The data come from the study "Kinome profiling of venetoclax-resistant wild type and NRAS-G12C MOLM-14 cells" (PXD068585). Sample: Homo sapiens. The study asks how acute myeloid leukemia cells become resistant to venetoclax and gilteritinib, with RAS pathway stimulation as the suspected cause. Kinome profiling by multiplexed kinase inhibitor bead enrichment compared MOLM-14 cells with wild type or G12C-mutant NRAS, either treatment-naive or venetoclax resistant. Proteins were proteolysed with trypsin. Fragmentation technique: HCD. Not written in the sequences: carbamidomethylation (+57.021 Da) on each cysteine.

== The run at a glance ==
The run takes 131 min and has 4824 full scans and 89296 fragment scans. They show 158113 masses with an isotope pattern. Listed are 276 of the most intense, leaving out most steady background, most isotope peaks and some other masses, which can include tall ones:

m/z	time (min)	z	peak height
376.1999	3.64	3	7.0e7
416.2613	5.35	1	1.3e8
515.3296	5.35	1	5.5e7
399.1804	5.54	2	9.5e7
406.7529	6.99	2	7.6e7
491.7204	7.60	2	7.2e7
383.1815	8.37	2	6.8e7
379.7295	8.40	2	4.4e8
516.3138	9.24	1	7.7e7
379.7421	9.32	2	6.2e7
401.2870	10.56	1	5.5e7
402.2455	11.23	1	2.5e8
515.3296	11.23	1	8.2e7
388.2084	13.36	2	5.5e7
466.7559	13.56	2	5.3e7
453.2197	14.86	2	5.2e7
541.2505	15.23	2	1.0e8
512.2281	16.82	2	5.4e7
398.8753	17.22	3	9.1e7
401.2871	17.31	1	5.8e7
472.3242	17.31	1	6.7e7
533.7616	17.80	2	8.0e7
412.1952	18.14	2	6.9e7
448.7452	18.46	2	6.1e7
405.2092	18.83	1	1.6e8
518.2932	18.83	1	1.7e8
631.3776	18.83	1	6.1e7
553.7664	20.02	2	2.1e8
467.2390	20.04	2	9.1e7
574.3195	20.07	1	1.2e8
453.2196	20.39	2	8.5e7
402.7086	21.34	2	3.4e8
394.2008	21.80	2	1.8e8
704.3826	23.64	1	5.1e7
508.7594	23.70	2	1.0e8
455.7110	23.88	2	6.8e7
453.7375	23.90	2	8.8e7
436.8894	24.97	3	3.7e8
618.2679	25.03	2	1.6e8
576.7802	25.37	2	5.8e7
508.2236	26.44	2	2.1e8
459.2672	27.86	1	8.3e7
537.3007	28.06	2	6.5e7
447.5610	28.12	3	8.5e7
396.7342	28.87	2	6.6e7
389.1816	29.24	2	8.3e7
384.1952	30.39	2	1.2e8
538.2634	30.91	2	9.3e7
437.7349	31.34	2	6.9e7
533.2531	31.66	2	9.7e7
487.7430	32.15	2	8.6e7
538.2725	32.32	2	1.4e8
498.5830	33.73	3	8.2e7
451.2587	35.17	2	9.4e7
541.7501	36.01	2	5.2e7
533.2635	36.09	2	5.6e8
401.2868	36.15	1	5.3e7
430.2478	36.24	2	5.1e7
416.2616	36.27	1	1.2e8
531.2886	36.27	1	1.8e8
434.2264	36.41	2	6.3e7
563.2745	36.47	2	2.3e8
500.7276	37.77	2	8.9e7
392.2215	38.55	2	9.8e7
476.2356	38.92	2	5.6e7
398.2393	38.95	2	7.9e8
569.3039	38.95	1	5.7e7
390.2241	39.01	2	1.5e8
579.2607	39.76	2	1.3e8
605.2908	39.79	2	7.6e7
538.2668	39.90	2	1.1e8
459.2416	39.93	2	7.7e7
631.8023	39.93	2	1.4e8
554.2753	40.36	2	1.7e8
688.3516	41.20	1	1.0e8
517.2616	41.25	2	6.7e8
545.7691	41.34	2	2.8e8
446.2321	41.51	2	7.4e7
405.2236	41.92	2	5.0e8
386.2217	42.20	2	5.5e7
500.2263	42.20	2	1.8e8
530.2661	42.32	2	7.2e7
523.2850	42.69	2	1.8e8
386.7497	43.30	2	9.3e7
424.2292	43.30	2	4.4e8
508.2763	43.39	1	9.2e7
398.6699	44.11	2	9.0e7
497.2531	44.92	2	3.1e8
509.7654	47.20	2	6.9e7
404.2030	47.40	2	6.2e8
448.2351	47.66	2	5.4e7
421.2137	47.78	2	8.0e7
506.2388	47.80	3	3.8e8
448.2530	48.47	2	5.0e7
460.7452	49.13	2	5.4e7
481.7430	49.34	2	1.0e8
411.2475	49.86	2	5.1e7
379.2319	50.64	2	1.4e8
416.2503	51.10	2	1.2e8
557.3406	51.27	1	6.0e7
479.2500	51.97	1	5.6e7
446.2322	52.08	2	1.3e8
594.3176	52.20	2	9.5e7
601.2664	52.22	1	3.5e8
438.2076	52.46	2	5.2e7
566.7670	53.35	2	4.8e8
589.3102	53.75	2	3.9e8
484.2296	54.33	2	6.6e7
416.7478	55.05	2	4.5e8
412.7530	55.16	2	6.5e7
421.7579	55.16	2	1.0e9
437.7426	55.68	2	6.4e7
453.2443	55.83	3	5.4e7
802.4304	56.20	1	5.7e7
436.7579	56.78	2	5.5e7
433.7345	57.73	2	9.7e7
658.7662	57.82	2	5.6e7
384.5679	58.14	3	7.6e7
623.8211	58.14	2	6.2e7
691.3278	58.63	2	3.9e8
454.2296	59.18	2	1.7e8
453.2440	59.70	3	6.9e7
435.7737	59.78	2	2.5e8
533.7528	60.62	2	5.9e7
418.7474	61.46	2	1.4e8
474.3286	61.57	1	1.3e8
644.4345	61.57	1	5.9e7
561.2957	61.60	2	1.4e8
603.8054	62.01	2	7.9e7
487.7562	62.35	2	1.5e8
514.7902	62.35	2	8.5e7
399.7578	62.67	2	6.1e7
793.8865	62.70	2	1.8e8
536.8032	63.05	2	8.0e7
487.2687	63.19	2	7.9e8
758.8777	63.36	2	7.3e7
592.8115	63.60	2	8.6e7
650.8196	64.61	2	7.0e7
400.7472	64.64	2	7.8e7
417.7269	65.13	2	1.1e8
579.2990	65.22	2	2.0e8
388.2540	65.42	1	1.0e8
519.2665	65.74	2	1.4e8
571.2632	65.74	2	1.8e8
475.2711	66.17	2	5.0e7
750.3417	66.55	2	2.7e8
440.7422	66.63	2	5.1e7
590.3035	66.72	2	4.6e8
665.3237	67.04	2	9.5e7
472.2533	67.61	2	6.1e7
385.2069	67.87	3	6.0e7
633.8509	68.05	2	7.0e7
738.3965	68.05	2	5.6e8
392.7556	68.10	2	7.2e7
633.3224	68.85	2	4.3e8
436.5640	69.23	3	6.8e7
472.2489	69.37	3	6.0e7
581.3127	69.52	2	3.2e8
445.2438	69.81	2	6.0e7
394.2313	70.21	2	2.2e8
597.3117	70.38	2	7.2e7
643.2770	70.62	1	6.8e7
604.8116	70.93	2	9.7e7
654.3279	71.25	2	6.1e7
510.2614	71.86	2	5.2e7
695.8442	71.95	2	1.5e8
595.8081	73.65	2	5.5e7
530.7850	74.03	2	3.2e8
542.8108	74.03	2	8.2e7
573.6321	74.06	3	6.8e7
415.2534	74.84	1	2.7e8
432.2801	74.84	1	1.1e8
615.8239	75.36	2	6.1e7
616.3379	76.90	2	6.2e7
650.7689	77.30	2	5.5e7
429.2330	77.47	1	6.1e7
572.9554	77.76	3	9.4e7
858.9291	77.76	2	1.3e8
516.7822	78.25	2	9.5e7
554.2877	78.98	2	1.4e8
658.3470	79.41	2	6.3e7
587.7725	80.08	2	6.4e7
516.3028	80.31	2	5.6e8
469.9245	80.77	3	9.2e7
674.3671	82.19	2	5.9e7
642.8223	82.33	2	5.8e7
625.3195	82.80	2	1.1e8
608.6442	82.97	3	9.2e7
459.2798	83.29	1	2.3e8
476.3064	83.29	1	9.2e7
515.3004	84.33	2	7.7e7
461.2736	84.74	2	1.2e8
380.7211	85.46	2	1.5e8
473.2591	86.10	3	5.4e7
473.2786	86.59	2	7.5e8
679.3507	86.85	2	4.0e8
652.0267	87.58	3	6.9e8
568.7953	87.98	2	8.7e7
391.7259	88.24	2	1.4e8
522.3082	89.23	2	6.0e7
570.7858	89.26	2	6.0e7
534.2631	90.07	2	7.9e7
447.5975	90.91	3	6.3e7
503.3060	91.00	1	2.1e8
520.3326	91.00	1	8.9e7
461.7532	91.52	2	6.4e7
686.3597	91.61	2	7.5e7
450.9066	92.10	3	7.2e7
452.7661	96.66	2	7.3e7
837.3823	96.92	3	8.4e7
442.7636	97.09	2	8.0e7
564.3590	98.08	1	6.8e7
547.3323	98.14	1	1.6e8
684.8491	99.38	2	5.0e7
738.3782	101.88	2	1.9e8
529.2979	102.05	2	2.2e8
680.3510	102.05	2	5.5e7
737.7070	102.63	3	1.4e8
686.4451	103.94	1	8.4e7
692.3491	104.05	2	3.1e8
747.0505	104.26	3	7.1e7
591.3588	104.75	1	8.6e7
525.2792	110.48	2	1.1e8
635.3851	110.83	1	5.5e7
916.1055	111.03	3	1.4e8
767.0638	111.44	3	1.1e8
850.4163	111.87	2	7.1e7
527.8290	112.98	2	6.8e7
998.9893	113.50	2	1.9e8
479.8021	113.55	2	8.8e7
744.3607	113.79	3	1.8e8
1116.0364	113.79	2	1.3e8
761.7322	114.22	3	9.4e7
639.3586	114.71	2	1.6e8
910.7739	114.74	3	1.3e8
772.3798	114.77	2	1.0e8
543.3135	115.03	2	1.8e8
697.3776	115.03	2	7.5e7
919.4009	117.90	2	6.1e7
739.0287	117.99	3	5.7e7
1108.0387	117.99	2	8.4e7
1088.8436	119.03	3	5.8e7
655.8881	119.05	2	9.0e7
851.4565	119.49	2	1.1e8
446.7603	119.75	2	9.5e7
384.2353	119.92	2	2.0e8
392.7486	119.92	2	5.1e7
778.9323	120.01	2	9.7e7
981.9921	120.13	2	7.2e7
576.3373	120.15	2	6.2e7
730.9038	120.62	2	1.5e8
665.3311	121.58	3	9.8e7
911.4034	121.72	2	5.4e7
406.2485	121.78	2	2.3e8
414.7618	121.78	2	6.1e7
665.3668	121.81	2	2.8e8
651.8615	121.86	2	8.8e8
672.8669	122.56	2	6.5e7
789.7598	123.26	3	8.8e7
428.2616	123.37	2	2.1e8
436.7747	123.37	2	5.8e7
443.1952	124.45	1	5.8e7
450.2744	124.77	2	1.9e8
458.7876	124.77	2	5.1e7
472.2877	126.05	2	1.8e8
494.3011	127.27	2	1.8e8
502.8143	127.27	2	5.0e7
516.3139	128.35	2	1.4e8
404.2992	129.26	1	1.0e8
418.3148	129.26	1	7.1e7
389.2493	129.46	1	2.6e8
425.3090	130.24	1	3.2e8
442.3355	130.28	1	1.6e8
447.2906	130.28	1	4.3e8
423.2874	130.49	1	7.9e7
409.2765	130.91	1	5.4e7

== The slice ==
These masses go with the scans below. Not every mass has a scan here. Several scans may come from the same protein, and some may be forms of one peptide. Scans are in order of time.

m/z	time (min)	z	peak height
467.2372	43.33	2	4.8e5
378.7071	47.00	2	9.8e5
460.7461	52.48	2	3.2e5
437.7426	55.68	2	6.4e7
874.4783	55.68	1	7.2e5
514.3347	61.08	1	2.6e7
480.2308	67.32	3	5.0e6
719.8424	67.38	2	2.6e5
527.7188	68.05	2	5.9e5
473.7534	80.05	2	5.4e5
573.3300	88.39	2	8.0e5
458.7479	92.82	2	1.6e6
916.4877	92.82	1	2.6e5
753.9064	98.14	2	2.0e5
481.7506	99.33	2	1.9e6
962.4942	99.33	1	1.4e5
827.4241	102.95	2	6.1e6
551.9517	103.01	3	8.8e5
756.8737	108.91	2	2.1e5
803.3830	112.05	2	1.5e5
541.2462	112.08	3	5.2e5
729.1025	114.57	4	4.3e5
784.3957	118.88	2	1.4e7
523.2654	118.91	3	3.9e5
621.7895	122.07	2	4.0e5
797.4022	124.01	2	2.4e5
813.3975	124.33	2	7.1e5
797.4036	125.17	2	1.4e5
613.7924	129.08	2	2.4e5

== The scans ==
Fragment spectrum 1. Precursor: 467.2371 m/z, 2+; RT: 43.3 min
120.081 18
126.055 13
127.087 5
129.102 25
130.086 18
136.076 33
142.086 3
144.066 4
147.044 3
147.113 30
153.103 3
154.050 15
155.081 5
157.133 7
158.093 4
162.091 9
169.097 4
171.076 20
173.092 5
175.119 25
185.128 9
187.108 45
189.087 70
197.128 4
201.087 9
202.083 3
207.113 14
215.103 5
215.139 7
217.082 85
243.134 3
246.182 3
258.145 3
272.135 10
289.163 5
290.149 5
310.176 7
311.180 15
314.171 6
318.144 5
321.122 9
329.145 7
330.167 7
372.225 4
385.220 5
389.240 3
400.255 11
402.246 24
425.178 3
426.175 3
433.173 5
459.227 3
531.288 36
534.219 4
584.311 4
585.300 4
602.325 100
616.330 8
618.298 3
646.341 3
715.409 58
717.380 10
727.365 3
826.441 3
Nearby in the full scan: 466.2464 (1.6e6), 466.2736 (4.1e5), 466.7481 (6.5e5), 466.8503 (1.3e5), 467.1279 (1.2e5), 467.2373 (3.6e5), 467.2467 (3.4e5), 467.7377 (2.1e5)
Proposed sequence: (+26.02)-YQDTPGVK - 0.75
From: ATP-citrate synthase (ACLY, P53396), if the peptide is right
Peak assignments: y1-H2O = 129.102, y1-NH3 = 130.086, Y immonium = 136.076, y1 = 147.113, a1 = 162.091, y2 = 246.182, a2 = 290.149, b2 = 318.144, y4 = 400.255, b3 = 433.173, b4 = 534.219, y6 = 616.330, y7-NH3 = 727.365

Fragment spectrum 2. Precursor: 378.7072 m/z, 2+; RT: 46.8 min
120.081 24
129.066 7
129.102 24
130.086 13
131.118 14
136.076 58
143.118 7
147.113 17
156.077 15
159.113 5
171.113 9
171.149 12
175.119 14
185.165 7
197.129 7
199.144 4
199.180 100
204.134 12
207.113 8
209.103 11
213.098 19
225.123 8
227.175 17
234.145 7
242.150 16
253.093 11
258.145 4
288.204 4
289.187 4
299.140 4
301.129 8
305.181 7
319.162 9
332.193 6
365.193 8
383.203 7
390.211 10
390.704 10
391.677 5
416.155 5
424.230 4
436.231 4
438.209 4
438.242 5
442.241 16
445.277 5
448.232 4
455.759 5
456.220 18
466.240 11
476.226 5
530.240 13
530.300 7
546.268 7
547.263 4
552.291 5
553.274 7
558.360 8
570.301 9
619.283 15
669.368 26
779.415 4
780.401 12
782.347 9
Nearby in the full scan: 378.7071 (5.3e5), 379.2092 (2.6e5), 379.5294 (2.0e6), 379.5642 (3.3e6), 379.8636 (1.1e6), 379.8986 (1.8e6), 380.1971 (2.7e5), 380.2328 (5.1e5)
Proposed sequence: LIM(+15.99)GIGH - 0.55
From: ATP-citrate synthase (ACLY, P53396), if the peptide is right
Peak assignments: y1 = 156.077, a2 = 199.180, y2 = 213.098, b2 = 227.175, y4-H2O = 365.193, y4 = 383.203, y5-CH4SO = 466.240, y5 = 530.240

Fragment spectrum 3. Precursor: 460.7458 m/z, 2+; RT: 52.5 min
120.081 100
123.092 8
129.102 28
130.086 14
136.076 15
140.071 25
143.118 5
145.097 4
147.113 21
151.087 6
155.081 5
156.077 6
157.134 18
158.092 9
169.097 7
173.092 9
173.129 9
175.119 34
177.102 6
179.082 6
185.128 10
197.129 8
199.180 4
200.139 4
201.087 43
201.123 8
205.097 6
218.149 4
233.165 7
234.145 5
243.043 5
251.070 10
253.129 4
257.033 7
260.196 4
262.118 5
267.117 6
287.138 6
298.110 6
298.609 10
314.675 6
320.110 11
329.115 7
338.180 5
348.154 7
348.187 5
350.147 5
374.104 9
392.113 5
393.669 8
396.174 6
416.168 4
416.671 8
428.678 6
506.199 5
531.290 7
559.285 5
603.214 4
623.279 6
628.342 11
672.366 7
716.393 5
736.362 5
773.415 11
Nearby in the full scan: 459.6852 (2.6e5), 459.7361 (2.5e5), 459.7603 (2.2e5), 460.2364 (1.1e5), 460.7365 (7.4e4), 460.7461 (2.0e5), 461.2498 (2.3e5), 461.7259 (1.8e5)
Proposed sequence: FGGALDAAAK - 0.99
From: ATP-citrate synthase (ACLY, P53396)
Peak assignments: F immonium = 120.081, y1-H2O = 129.102, y1-NH3 = 130.086, y1 = 147.113, a2 = 177.102, y2-H2O = 200.139, y2-NH3 = 201.123, b2 = 205.097, y2 = 218.149, b3 = 262.118, y8 = 716.393, y9 = 773.415

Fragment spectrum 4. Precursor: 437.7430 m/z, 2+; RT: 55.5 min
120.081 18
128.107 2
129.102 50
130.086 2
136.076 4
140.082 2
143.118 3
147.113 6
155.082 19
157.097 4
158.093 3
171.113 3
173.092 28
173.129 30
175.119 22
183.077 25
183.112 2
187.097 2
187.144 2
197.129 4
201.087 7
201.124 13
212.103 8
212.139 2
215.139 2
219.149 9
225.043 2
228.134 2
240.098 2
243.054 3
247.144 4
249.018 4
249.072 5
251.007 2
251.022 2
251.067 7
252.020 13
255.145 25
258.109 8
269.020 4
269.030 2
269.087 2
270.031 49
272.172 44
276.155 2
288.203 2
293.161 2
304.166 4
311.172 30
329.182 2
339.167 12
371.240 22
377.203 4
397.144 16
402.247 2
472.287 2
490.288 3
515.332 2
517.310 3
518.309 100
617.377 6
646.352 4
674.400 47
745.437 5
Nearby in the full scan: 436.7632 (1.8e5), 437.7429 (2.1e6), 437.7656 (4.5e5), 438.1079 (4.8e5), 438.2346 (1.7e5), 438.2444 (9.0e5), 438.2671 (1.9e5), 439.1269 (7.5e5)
Proposed sequence: EAGVFVPR - 0.99
From: ATP-citrate synthase (ACLY, P53396)
Peak assignments: F immonium = 120.081, internal GV-CO = 129.102, internal GV = 157.097, y1-NH3 = 158.093, a2 = 173.092, y1 = 175.119, b2-H2O = 183.077, internal VP = 197.129, b2 = 201.087, internal VF-CO = 219.149, internal AGV = 228.134, b3-H2O = 240.098, internal VF = 247.144, y2-NH3 = 255.145, b3 = 258.109, y2 = 272.172, internal GVF = 304.166, b4-H2O = 339.167, y3 = 371.240, y4 = 518.309, y5 = 617.377, y6 = 674.400, y7 = 745.437

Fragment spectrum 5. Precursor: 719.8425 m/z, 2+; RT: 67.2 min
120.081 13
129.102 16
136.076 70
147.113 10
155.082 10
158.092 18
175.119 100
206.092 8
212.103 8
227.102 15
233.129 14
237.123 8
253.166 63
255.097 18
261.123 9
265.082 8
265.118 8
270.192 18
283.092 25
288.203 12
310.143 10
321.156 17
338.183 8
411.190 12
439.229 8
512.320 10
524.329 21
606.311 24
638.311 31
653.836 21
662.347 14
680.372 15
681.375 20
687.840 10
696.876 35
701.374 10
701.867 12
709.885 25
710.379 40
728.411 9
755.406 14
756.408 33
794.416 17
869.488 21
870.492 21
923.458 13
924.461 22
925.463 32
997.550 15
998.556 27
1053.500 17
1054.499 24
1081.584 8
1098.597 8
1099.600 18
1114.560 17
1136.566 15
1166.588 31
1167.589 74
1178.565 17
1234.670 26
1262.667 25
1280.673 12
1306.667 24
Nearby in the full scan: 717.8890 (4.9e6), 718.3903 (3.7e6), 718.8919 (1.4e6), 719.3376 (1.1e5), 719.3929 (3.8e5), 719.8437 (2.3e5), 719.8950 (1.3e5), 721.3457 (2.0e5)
Proposed sequence: YPGSTFM(+15.99)DHVLR - 0.90
From: ATP-citrate synthase (ACLY, P53396)
Peak assignments: F immonium = 120.081, Y immonium = 136.076, y1-NH3 = 158.092, y1 = 175.119, a2 = 233.129, b2 = 261.123, y2-H2O = 270.192, y2 = 288.203, y4 = 524.329, y11-CH4SO++ = 606.311, y11++ = 638.311, prec-CH4SO++ = 687.840, y10-CH4SO = 1114.560, y10 = 1178.565

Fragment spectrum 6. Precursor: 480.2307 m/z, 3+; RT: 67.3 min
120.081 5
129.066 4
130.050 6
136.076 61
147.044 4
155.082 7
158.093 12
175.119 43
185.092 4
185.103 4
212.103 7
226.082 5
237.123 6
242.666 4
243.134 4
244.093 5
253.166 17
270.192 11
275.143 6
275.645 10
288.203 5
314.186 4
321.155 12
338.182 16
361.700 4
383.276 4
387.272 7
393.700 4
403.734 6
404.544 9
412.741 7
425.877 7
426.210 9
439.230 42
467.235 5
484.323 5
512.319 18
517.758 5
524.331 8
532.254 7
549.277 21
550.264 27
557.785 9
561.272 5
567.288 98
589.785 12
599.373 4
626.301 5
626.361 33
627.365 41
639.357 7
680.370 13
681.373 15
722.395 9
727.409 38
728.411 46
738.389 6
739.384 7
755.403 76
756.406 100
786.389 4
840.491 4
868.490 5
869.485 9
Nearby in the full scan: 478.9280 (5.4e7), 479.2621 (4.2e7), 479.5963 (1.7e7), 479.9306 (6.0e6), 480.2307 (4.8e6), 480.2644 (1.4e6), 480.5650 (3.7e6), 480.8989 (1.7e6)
The same neutral mass as scan 5, at another charge and at about the same time. Recurring here: that scan's y1, y2 and y4.
Proposed sequence: YPGSTFM(+15.99)DHVLR - 0.99
From: ATP-citrate synthase (ACLY, P53396)
Peak assignments: F immonium = 120.081, Y immonium = 136.076, y1-NH3 = 158.093, y1 = 175.119, y2-H2O = 270.192, y2 = 288.203, y6-CH4SO++ = 361.700, y3 = 387.272, y6++ = 393.700, y11+++ = 425.877, y11+++ isotope = 426.210, y7++ = 467.235, y8++ = 517.758, y4 = 524.331, y10-CH4SO++ = 557.785, y9++ = 561.272, y10++ = 589.785, y5 = 639.357, y6-CH4SO = 722.395, y6 = 786.389

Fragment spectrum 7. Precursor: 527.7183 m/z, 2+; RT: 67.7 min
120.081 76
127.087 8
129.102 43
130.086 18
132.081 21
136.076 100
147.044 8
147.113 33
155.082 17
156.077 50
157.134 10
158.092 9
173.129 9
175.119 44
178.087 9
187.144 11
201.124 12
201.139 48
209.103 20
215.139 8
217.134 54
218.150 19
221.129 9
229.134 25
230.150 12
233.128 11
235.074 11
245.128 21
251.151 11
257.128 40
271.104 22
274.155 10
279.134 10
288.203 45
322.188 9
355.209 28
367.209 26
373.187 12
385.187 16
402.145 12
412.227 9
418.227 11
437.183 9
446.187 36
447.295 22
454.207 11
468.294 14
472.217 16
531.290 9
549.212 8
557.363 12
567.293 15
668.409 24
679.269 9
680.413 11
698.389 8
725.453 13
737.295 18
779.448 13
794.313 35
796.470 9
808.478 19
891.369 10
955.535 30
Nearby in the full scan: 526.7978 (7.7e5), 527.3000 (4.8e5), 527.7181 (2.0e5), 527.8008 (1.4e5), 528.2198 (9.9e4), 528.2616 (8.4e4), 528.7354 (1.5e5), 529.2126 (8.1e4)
Proposed sequence: YPGSTFMDH - 0.99
From: ATP-citrate synthase (ACLY, P53396)
Peak assignments: F immonium = 120.081, Y immonium = 136.076, y1 = 156.077, a2 = 233.128, y2 = 271.104, y3 = 402.145, y8-H2O++ = 437.183, y8++ = 446.187, y4 = 549.212, y6 = 737.295, y7 = 794.313, y8 = 891.369

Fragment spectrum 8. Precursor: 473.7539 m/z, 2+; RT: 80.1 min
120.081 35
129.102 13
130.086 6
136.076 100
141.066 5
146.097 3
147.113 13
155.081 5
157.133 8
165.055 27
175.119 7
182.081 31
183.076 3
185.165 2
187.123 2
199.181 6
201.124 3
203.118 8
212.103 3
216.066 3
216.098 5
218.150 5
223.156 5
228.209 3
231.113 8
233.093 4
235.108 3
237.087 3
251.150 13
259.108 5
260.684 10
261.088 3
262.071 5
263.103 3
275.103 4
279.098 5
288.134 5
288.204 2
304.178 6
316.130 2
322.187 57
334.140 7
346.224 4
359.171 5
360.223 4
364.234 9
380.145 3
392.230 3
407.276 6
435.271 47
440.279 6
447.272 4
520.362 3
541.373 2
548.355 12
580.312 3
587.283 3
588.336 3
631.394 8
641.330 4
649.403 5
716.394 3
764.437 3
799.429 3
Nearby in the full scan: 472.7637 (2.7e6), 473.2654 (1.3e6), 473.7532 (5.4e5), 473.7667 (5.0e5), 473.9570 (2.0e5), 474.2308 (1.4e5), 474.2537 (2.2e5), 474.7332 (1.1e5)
Against scan 3, this peptide measures about 26.02 Da heavier. The peaks in common include scan 3's y1, y2 and y8. Moved by the same mass: that scan's b2 to 231.113, b3 to 288.134.
Proposed sequence: (+26.02)-FGGALDAAAK - 0.60
From: ATP-citrate synthase (ACLY, P53396), if the peptide is right
Peak assignments: F immonium = 120.081, y1-H2O = 129.102, y1-NH3 = 130.086, a1 = 146.097, y1 = 147.113, y2-NH3 = 201.124, a2 = 203.118, y2 = 218.150, b2 = 231.113, b3 = 288.134, b4 = 359.171, y4 = 360.223, b6 = 587.283, y6 = 588.336, y8 = 716.394

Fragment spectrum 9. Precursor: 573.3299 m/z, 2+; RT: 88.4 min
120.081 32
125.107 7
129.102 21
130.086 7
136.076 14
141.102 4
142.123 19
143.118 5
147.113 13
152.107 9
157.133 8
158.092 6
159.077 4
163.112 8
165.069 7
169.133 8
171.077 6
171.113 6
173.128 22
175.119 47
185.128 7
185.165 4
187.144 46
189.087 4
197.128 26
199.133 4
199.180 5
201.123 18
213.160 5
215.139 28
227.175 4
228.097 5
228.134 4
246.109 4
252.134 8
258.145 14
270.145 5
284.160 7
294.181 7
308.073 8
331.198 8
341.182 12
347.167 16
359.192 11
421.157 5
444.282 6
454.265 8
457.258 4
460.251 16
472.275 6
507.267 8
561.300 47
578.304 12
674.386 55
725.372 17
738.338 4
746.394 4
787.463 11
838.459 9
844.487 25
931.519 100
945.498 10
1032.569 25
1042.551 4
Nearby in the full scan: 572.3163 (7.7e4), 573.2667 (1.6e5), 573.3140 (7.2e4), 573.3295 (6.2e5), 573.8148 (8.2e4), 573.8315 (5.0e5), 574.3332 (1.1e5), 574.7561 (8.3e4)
Proposed sequence: LTSGLLTIGDR - 0.99
From: ATP-citrate synthase (ACLY, P53396)
Peak assignments: internal GL-CO = 143.118, y1-NH3 = 158.092, internal TS-H2O = 171.077, internal GL = 171.113, y1 = 175.119, a2 = 187.144, internal TS = 189.087, b2-H2O = 197.128, internal LL-CO = 199.180, b2 = 215.139, internal LL = 227.175, internal TSG-H2O = 228.097, internal TSG = 246.109, internal SGL = 258.145, b3-H2O = 284.160, a4 = 331.198, b4-H2O = 341.182, y3 = 347.167, b4 = 359.192, a5 = 444.282, b5-H2O = 454.265, y9-H2O++ = 457.258, y4 = 460.251, b5 = 472.275, y5 = 561.300, y6 = 674.386, y7 = 787.463, y8 = 844.487, y9 = 931.519, y10 = 1032.569

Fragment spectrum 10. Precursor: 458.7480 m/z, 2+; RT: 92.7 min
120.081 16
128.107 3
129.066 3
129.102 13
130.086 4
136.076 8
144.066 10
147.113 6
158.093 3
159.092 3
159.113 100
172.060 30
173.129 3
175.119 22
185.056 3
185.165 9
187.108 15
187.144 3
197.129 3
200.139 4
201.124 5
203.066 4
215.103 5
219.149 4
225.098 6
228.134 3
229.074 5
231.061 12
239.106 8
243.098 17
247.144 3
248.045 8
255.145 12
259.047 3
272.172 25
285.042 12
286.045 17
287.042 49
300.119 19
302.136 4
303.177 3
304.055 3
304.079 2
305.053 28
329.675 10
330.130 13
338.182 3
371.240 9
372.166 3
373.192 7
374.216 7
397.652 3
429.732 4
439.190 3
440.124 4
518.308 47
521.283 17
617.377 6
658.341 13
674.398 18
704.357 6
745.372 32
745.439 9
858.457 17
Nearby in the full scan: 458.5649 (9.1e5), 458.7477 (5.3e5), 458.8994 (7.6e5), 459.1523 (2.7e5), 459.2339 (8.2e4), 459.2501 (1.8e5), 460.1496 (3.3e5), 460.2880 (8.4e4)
Compared with scan 4, this peptide measures about 42.01 Da heavier. Shared peaks include that scan's y1, y2, y3, y4, y5, y6 and y7. Shifted by that mass: scan 4's b2 to 243.098, b3 to 300.119.
Proposed sequence: (+42.01)-EAGVFVPR - 0.90
From: ATP-citrate synthase (ACLY, P53396)
Peak assignments: F immonium = 120.081, a1 = 144.066, y1-NH3 = 158.093, b1 = 172.060, y1 = 175.119, a2 = 215.103, internal AGV = 228.134, b2 = 243.098, y2-NH3 = 255.145, y2 = 272.172, b3 = 300.119, y3 = 371.240, y4 = 518.308, y5 = 617.377, y6 = 674.398, y7 = 745.439

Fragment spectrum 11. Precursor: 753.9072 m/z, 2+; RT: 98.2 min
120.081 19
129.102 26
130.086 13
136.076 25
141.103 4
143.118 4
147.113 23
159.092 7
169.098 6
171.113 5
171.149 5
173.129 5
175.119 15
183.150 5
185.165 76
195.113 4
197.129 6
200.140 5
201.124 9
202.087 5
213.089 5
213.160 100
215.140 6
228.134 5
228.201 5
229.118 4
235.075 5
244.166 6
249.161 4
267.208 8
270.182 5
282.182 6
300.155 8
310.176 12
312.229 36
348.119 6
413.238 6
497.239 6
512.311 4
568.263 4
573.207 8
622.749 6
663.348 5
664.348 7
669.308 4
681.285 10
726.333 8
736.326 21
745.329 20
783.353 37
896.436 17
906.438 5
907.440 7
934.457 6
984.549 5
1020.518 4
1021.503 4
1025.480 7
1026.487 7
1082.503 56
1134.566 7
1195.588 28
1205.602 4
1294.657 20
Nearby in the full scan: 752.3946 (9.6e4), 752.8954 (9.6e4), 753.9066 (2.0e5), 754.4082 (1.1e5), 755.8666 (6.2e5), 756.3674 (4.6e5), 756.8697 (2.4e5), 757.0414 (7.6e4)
Proposed sequence: IVVLGEIGGTEEYK - 0.99
From: ATP-citrate synthase (ACLY, P53396)
Peak assignments: y1-H2O = 129.102, y1-NH3 = 130.086, Y immonium = 136.076, internal LG-CO = 143.118, y1 = 147.113, internal LG = 171.113, a2 = 185.165, b2 = 213.160, internal IGG = 228.134, internal VLG = 270.182, internal LGE = 300.155, y2 = 310.176, b3 = 312.229, internal LGEI = 413.238, y4 = 568.263, y5 = 669.308, y6 = 726.333, y7 = 783.353, y8 = 896.436, y9 = 1025.480, y9 isotope = 1026.487, y10 = 1082.503, y11 = 1195.588, y12 = 1294.657

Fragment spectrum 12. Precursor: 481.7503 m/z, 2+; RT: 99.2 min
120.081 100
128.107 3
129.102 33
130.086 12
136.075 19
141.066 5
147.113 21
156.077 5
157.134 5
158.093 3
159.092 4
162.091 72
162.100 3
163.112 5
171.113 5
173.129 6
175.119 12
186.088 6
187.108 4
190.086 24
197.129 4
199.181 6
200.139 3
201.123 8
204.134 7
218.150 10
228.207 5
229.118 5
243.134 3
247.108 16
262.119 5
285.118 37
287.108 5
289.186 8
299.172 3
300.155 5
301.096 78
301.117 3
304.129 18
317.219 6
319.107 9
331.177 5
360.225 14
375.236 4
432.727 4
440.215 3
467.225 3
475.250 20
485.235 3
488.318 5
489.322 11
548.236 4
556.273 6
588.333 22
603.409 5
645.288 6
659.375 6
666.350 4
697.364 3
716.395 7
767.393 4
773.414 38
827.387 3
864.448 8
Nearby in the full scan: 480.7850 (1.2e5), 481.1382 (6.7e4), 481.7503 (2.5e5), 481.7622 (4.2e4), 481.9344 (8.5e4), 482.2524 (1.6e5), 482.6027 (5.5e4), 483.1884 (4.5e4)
Against scan 3, this peptide measures about 42.01 Da heavier. Recurring here: scan 3's y1, y2, y8 and y9. Shifted by that mass: scan 3's b2 to 247.108, b3 to 304.129.
Proposed sequence: (+42.01)-FGGALDAAAK - 0.90
From: ATP-citrate synthase (ACLY, P53396)
Peak assignments: F immonium = 120.081, y1-H2O = 129.102, y1-NH3 = 130.086, y1 = 147.113, a1 = 162.091, internal GGA = 186.088, b1 = 190.086, y2-H2O = 200.139, y2-NH3 = 201.123, y2 = 218.150, internal LD = 229.118, b2 = 247.108, y3 = 289.186, internal GGAL = 299.172, internal ALD = 300.155, b3 = 304.129, y4 = 360.225, y5 = 475.250, y6 = 588.333, y7 = 659.375, y8 = 716.395, y9 = 773.414

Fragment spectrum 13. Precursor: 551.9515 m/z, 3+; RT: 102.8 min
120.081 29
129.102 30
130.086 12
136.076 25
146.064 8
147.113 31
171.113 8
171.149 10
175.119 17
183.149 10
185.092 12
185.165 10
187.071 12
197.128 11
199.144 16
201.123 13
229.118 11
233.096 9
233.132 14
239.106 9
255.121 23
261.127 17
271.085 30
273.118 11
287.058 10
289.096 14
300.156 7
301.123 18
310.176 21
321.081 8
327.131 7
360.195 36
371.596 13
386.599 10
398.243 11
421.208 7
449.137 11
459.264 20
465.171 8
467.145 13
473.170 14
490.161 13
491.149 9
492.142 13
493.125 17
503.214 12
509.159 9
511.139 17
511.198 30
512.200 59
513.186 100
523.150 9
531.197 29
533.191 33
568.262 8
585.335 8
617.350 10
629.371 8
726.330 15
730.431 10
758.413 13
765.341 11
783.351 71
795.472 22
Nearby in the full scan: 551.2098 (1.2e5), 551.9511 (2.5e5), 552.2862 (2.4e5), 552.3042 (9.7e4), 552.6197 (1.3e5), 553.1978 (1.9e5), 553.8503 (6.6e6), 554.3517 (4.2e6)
Relative to scan 11, this peptide measures about 147.03 Da heavier. The peaks in common include that scan's y1, y2, y4, y6 and y7. Moved by the same mass: that scan's b2 to 360.195 (b3 here), b3 to 459.264 (b4 here).
Proposed sequence: M(+15.99)IVVLGEIGGTEEYK - 0.99
From: ATP-citrate synthase (ACLY, P53396)
Peak assignments: y1-H2O = 129.102, y1-NH3 = 130.086, Y immonium = 136.076, y1 = 147.113, b2-CH4SO = 197.128, a2 = 233.132, b2 = 261.127, internal LGE = 300.156, y2 = 310.176, b3 = 360.195, y3-H2O = 421.208, b4 = 459.264, y4 = 568.262, b6 = 629.371, y6 = 726.330, b7 = 758.413, y7-H2O = 765.341, y7 = 783.351

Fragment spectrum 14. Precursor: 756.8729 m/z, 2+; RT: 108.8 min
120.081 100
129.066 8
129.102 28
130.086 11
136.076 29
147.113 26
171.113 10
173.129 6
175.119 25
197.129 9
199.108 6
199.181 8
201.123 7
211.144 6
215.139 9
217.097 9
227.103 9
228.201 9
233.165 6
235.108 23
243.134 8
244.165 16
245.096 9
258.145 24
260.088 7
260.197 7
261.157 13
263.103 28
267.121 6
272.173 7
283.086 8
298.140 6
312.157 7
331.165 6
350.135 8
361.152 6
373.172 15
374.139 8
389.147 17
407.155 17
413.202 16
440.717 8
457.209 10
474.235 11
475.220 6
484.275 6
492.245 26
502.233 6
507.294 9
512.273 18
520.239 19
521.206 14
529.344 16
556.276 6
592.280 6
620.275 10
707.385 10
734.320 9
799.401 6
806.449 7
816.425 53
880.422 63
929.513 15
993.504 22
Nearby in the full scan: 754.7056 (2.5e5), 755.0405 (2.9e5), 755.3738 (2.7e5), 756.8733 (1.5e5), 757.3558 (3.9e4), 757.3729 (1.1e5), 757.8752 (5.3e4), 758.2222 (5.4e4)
Proposed sequence: FDSGIIPM(+15.99)EFVNK - 0.99
From: ATP-citrate synthase (ACLY, P53396)
Peak assignments: F immonium = 120.081, y1-H2O = 129.102, y1-NH3 = 130.086, y1 = 147.113, internal GI = 171.113, internal IP = 211.144, a2 = 235.108, b2-H2O = 245.096, internal SGI = 258.145, internal DSG = 260.088, y2 = 261.157, b2 = 263.103, b3 = 350.135, internal DSGI = 373.172, internal PM(+15.99)E = 374.139, b4-H2O = 389.147, b4 = 407.155, y7++ = 440.717, a5 = 492.245, b5-H2O = 502.233, y4 = 507.294, b5 = 520.239, internal PM(+15.99)EF = 521.206, internal PM(+15.99)EFV = 620.275, internal PM(+15.99)EFVN = 734.320, y7-CH4SO = 816.425, y7 = 880.422, y8-CH4SO = 929.513, y8 = 993.504

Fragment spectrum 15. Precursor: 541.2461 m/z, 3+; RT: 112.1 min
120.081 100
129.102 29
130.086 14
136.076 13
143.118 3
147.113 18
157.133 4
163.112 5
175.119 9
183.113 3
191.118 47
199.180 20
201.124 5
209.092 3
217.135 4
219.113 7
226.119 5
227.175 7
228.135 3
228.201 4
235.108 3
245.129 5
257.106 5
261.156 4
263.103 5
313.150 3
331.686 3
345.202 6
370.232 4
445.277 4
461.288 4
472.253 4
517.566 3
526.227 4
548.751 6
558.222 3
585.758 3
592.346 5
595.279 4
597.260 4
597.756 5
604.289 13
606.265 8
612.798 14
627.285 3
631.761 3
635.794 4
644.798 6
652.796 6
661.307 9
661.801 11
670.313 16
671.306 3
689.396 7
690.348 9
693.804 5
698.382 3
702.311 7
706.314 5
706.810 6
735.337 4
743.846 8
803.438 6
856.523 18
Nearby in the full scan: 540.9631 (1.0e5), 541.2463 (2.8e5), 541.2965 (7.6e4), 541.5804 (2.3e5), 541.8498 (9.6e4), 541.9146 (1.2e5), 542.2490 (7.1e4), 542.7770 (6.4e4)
Proposed sequence: unidentified

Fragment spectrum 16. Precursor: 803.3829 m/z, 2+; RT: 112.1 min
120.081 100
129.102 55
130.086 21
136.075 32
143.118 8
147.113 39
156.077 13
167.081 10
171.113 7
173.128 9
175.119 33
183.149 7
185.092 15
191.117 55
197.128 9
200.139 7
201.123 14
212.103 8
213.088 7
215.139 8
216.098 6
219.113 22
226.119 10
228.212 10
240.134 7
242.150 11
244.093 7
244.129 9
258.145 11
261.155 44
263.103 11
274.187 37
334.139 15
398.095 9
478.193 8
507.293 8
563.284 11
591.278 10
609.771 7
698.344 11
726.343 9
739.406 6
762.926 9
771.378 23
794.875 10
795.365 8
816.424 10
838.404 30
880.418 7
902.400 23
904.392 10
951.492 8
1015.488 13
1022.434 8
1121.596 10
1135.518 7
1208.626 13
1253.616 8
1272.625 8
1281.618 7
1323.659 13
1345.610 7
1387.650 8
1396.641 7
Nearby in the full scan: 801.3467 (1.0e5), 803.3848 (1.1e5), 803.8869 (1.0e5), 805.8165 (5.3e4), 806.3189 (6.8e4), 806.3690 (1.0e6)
Relative to scan 14, the neutral mass is about 93.02 Da heavier. The peaks in common include scan 14's y1, y2 and y4.
Proposed sequence: AFDSGIIPM(+15.99)EFVNK with a sodium ion in place of a proton (+21.982 Da) (unlocalised) - 0.90
From: ATP-citrate synthase (ACLY, P53396)
Peak assignments: F immonium = 120.081, y1-H2O = 129.102, y1-NH3 = 130.086, internal GI-CO = 143.118, y1 = 147.113, internal GI = 171.113, a2 = 191.117, b2 = 219.113, internal SGI-H2O = 240.134, y2-NH3 = 244.129, internal SGI = 258.145, y2 = 261.155, internal FD = 263.103, b3 = 334.139, b5 = 478.193, y4 = 507.293, a6 = 563.284, b6 = 591.278, prec-CH4SO++ = 771.378, prec-NH3++ = 794.875, y7-CH4SO = 838.404, y7 = 902.400, y8-CH4SO = 951.492, y8 = 1015.488, y10-CH4SO = 1121.596, y11-CH4SO = 1208.626, y11 = 1272.625, b12-CH4SO = 1281.618, y12-CH4SO = 1323.659, b12 = 1345.610, y12 = 1387.650

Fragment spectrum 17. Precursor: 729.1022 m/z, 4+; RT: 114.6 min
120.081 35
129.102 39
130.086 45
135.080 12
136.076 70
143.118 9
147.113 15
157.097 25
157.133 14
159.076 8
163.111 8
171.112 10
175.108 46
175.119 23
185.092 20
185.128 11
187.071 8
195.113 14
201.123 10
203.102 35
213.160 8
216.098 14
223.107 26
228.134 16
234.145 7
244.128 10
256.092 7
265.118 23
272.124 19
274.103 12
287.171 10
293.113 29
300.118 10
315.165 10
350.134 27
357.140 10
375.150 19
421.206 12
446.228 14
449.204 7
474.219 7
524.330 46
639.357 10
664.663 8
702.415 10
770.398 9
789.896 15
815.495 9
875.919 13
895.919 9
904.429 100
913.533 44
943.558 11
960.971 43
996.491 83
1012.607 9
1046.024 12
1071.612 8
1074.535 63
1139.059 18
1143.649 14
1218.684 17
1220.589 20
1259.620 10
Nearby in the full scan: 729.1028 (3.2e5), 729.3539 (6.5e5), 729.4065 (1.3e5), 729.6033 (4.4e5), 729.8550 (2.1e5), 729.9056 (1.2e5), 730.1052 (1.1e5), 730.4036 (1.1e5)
Relative to scan 6, the neutral mass is about 1474.71 Da heavier. The peaks in common include that scan's y1, y4 and y5.
Proposed sequence: TTDGVYEGVAIGGDRYPGSTFMDHVLR - 0.99
From: ATP-citrate synthase (ACLY, P53396)
Peak assignments: F immonium = 120.081, internal GV-CO = 129.102, Y immonium = 136.076, internal VA-CO = 143.118, internal GV = 157.097, internal AI-CO = 157.133, internal EG-CO = 159.076, internal VA = 171.112, a2 = 175.108, y1 = 175.119, b2-H2O = 185.092, internal AI = 185.128, internal EG = 187.071, b2 = 203.102, internal VL = 213.160, internal GVA = 228.134, internal TDG-H2O = 256.092, internal YE-CO = 265.118, internal DGV = 272.124, internal TDG = 274.103, internal YE = 293.113, b3-H2O = 300.118, internal YEG = 350.134, b4-H2O = 357.140, b4 = 375.150, internal GVYE = 449.204, b5 = 474.219, y4 = 524.330, y5 = 639.357, y18+++ = 664.663, y6 = 770.398, y13++ = 789.896, y15++ = 875.919, b18-H2O++ = 895.919, y16++ = 904.429, y17++ = 960.971, y18++ = 996.491, y19++ = 1046.024, y20++ = 1074.535, y21++ = 1139.059, b13 = 1220.589, y11 = 1259.620

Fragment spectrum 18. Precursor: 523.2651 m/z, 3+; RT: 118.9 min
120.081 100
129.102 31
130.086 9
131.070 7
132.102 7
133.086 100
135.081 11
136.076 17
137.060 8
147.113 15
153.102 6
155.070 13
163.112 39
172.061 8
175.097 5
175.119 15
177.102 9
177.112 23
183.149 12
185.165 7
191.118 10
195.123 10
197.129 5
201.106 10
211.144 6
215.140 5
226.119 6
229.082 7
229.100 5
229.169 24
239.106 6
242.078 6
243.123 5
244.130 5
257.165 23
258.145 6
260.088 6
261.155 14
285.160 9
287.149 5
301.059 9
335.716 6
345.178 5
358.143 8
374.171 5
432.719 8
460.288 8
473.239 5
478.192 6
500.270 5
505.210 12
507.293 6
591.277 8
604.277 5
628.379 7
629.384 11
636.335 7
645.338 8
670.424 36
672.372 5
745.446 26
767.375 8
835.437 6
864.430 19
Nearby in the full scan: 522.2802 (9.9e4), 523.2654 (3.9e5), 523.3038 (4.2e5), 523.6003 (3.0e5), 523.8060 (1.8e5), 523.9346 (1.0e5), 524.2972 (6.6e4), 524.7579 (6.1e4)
Relative to scan 16, the neutral mass is about 37.98 Da lighter. Recurring here: scan 16's b5, b6, y1, y2 and y4. Shifted by that mass: scan 16's y7 to 864.430.
Proposed sequence: AFDSGIIPMEFVNK - 0.99
From: ATP-citrate synthase (ACLY, P53396)
Peak assignments: F immonium = 120.081, y1-H2O = 129.102, y1-NH3 = 130.086, y1 = 147.113, a2 = 191.118, internal DSG-H2O = 242.078, y2-NH3 = 244.130, internal SGI = 258.145, internal DSG = 260.088, y2 = 261.155, internal PME = 358.143, y7++ = 432.719, b5 = 478.192, internal PMEF = 505.210, y4 = 507.293, b6 = 591.277, internal PMEFV = 604.277, y5 = 636.335, y6 = 767.375, y7 = 864.430

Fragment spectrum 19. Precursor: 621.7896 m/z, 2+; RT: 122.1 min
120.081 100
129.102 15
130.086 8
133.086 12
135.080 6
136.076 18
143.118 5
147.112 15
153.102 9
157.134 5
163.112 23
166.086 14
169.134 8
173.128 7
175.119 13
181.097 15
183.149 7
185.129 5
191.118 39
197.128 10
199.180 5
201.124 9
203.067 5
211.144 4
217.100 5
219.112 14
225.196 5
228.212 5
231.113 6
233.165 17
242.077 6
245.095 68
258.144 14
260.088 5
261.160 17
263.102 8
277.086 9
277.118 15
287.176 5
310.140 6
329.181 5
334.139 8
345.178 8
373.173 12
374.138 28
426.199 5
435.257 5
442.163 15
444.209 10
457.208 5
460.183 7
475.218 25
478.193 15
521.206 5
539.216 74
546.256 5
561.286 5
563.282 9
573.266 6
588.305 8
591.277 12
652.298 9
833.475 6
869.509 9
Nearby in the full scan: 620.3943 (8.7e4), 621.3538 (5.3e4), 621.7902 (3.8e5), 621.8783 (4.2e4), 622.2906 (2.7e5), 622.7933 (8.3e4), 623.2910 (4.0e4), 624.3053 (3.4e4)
Against scan 18, this peptide measures about 325.21 Da lighter. The peaks in common include scan 18's b5 and b6. Shifted by that mass: scan 18's y6 to 442.163 (y3 here), y7 to 539.216 (y4 here).
Proposed sequence: AFDSGIIPM(+15.99)EF - 0.99
From: ATP-citrate synthase (ACLY, P53396)
Peak assignments: F immonium = 120.081, y1 = 166.086, a2 = 191.118, b2 = 219.112, internal DSG-H2O = 242.077, internal SGI = 258.144, internal DSG = 260.088, y2-H2O = 277.118, b3 = 334.139, internal DSGI = 373.173, internal PM(+15.99)E = 374.138, y3 = 442.163, b5-H2O = 460.183, y4-CH4SO = 475.218, b5 = 478.193, y4-H2O = 521.206, y4 = 539.216, a6 = 563.282, b6-H2O = 573.266, y5-CH4SO = 588.305, b6 = 591.277, y5 = 652.298

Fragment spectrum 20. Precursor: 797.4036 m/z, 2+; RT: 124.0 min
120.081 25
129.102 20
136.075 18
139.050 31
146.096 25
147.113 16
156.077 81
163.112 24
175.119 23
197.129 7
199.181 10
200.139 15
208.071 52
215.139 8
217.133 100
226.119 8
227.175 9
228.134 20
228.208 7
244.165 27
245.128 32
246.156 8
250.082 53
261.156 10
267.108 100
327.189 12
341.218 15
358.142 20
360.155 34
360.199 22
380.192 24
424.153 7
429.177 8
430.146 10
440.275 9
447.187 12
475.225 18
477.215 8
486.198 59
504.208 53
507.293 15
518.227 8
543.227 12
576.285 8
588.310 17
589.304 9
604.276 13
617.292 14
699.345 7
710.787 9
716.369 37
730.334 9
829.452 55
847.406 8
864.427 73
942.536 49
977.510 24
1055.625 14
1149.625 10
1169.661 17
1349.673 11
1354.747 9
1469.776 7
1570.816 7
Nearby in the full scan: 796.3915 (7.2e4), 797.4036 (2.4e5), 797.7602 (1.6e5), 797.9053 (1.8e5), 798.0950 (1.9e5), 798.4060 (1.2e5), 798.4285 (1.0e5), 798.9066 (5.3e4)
Compared with scan 18, this peptide measures about 26.02 Da heavier. Recurring here: that scan's y1, y2, y4 and y7. Shifted by that mass: scan 18's b5 to 504.208, b6 to 617.292.
Proposed sequence: (+26.02)-AFDSGIIPMEFVNK - 0.90
From: ATP-citrate synthase (ACLY, P53396)
Peak assignments: F immonium = 120.081, y1-H2O = 129.102, y1 = 147.113, a2 = 217.133, b2 = 245.128, y2 = 261.156, internal PME = 358.142, b3 = 360.155, b4-H2O = 429.177, b4 = 447.187, b5-H2O = 486.198, b5 = 504.208, y4 = 507.293, internal PMEFV = 604.276, b6 = 617.292, y7-NH3 = 847.406, y7 = 864.427, y8 = 977.510, y12 = 1349.673

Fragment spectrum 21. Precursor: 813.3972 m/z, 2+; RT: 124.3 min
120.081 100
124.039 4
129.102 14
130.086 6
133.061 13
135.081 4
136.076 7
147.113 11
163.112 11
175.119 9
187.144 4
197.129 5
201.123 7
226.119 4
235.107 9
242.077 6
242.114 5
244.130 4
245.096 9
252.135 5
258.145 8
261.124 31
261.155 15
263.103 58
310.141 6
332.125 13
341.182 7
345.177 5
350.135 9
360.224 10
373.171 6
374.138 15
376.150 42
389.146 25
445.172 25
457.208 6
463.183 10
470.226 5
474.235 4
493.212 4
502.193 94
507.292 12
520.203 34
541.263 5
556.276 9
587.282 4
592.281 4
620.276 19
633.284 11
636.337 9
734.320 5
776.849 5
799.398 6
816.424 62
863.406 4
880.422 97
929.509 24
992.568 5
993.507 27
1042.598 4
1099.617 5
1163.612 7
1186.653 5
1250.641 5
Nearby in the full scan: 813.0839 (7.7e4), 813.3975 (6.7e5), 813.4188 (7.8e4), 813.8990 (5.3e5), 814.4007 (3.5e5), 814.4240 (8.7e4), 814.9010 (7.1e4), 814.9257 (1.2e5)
Relative to scan 16, this peptide measures about 20.03 Da heavier. Recurring here: that scan's y1, y2 and y4.
Proposed sequence: (+42.01)-AFDSGIIPM(+15.99)EFVNK - 0.90
From: ATP-citrate synthase (ACLY, P53396)
Peak assignments: F immonium = 120.081, y1-H2O = 129.102, y1-NH3 = 130.086, y1 = 147.113, internal FD-CO = 235.107, y2-NH3 = 244.130, internal PM(+15.99) = 245.096, internal SGI = 258.145, b2 = 261.124, y2 = 261.155, internal FD = 263.103, internal FDS-H2O = 332.125, internal FDS = 350.135, y3 = 360.224, internal DSGI = 373.171, internal PM(+15.99)E = 374.138, b3 = 376.150, b4-H2O = 445.172, b4 = 463.183, b5-H2O = 502.193, y4 = 507.292, b5 = 520.203, internal PM(+15.99)EFV = 620.276, b6 = 633.284, y5 = 636.337, internal PM(+15.99)EFVN = 734.320, y7-CH4SO = 816.424, y7 = 880.422, y8-CH4SO = 929.509, y8 = 993.507, y9-CH4SO = 1042.598, y10-CH4SO = 1099.617, y10 = 1163.612, y11-CH4SO = 1186.653, y11 = 1250.641

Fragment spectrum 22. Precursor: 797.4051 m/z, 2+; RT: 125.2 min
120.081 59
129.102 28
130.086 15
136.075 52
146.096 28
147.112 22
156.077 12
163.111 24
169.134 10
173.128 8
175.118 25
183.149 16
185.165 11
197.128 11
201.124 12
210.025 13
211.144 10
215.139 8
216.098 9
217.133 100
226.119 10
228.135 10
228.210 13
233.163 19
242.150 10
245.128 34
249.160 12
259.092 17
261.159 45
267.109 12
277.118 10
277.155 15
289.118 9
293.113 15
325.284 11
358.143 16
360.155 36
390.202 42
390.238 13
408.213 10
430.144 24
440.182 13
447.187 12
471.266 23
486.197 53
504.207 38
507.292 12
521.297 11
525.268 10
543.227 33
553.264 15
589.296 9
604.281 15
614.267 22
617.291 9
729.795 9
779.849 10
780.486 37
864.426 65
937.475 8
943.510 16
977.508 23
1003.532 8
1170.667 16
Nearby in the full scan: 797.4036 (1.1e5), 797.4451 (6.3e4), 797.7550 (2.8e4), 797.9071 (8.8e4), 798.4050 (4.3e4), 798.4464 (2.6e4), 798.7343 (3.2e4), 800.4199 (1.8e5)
Same precursor as scan 20. Shared peaks include that scan's b4, b5, b6, y1, y2, y4, y7 and y8.
Proposed sequence: (+26.02)-AFDSGIIPMEFVNK - 0.90
From: ATP-citrate synthase (ACLY, P53396)
Peak assignments: F immonium = 120.081, y1-H2O = 129.102, y1-NH3 = 130.086, y1 = 147.112, a2 = 217.133, b2 = 245.128, y2 = 261.159, internal PME = 358.143, b3 = 360.155, b4 = 447.187, b5-H2O = 486.197, b5 = 504.207, y4 = 507.292, a6 = 589.296, internal PMEFV = 604.281, b6 = 617.291, y7 = 864.426, y8 = 977.508

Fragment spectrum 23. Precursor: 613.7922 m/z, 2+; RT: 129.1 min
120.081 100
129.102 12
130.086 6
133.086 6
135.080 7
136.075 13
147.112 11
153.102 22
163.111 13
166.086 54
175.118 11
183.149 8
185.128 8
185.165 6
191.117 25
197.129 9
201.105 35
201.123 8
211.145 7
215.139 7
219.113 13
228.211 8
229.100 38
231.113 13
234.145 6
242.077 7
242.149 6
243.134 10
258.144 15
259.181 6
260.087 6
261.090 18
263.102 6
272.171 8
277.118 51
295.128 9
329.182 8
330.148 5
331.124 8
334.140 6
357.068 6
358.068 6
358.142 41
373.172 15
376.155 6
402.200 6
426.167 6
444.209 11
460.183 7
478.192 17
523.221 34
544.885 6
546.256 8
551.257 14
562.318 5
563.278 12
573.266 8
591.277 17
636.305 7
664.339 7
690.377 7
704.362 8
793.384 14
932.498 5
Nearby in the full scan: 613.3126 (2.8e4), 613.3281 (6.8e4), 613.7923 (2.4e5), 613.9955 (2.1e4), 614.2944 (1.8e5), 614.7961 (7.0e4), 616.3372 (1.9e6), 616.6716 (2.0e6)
Against scan 19, this peptide measures about 15.99 Da lighter. Shared peaks include scan 19's b2, b3, b5, b6 and y1. Moved by the same mass: scan 19's y3 to 426.167, y4 to 523.221, y5 to 636.305.
Proposed sequence: AFDSGIIPMEF - 0.99
From: ATP-citrate synthase (ACLY, P53396)
Peak assignments: F immonium = 120.081, y1 = 166.086, internal IP-CO = 183.149, a2 = 191.117, internal PM-CO = 201.105, internal IP = 211.145, b2 = 219.113, internal PM = 229.100, internal DSG-H2O = 242.077, internal SGI = 258.144, internal DSG = 260.087, internal ME = 261.090, internal FD = 263.102, y2-H2O = 277.118, y2 = 295.128, b3 = 334.140, internal PME = 358.142, internal DSGI = 373.172, y3 = 426.167, b5-H2O = 460.183, b5 = 478.192, y4 = 523.221, a6 = 563.278, b6-H2O = 573.266, b6 = 591.277, y5 = 636.305, b7 = 704.362

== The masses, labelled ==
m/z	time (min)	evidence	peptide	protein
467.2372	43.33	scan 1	(+26.02)-YQDTPGVK (uncertain)	ACLY, if the peptide is right
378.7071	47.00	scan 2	LIM(+15.99)GIGH (uncertain)	ACLY, if the peptide is right
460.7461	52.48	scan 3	FGGALDAAAK	ACLY
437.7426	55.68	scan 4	EAGVFVPR	ACLY
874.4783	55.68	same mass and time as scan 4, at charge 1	EAGVFVPR	ACLY
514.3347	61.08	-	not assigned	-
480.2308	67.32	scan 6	YPGSTFM(+15.99)DHVLR	ACLY
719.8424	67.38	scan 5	YPGSTFM(+15.99)DHVLR	ACLY
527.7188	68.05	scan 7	YPGSTFMDH	ACLY
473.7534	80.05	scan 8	(+26.02)-FGGALDAAAK (uncertain)	ACLY, if the peptide is right
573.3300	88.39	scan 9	LTSGLLTIGDR	ACLY
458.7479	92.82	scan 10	(+42.01)-EAGVFVPR	ACLY
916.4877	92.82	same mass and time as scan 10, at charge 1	(+42.01)-EAGVFVPR	ACLY
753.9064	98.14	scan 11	IVVLGEIGGTEEYK	ACLY
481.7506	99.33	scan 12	(+42.01)-FGGALDAAAK	ACLY
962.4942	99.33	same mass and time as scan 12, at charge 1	(+42.01)-FGGALDAAAK	ACLY
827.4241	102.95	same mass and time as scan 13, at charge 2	M(+15.99)IVVLGEIGGTEEYK	ACLY
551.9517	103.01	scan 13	M(+15.99)IVVLGEIGGTEEYK	ACLY
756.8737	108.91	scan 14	FDSGIIPM(+15.99)EFVNK	ACLY
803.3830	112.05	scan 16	AFDSGIIPM(+15.99)EFVNK + a sodium ion in place of a proton (+21.982 Da) (site open)	ACLY
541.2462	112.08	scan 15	not assigned	-
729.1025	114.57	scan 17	TTDGVYEGVAIGGDRYPGSTFMDHVLR	ACLY
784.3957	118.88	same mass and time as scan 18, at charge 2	AFDSGIIPMEFVNK	ACLY
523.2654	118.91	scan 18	AFDSGIIPMEFVNK	ACLY
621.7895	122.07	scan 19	AFDSGIIPM(+15.99)EF	ACLY
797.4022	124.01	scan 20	(+26.02)-AFDSGIIPMEFVNK	ACLY
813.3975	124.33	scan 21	(+42.01)-AFDSGIIPM(+15.99)EFVNK	ACLY
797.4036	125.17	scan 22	(+26.02)-AFDSGIIPMEFVNK	ACLY
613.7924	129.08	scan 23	AFDSGIIPMEF	ACLY

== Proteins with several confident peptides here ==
- Scans 3, 4, 5, 6, 7, 9, 10, 11, 12, 13, 14, 16, 17, 18, 19, 20, 21, 22 and 23: 11 peptides of ATP-citrate synthase (ACLY, P53396). These scans cover residues 677-703, 712-726, 781-788, 924-944 and 949-962 of its 1101 residues. Scans 1, 2 and 8 may belong here too.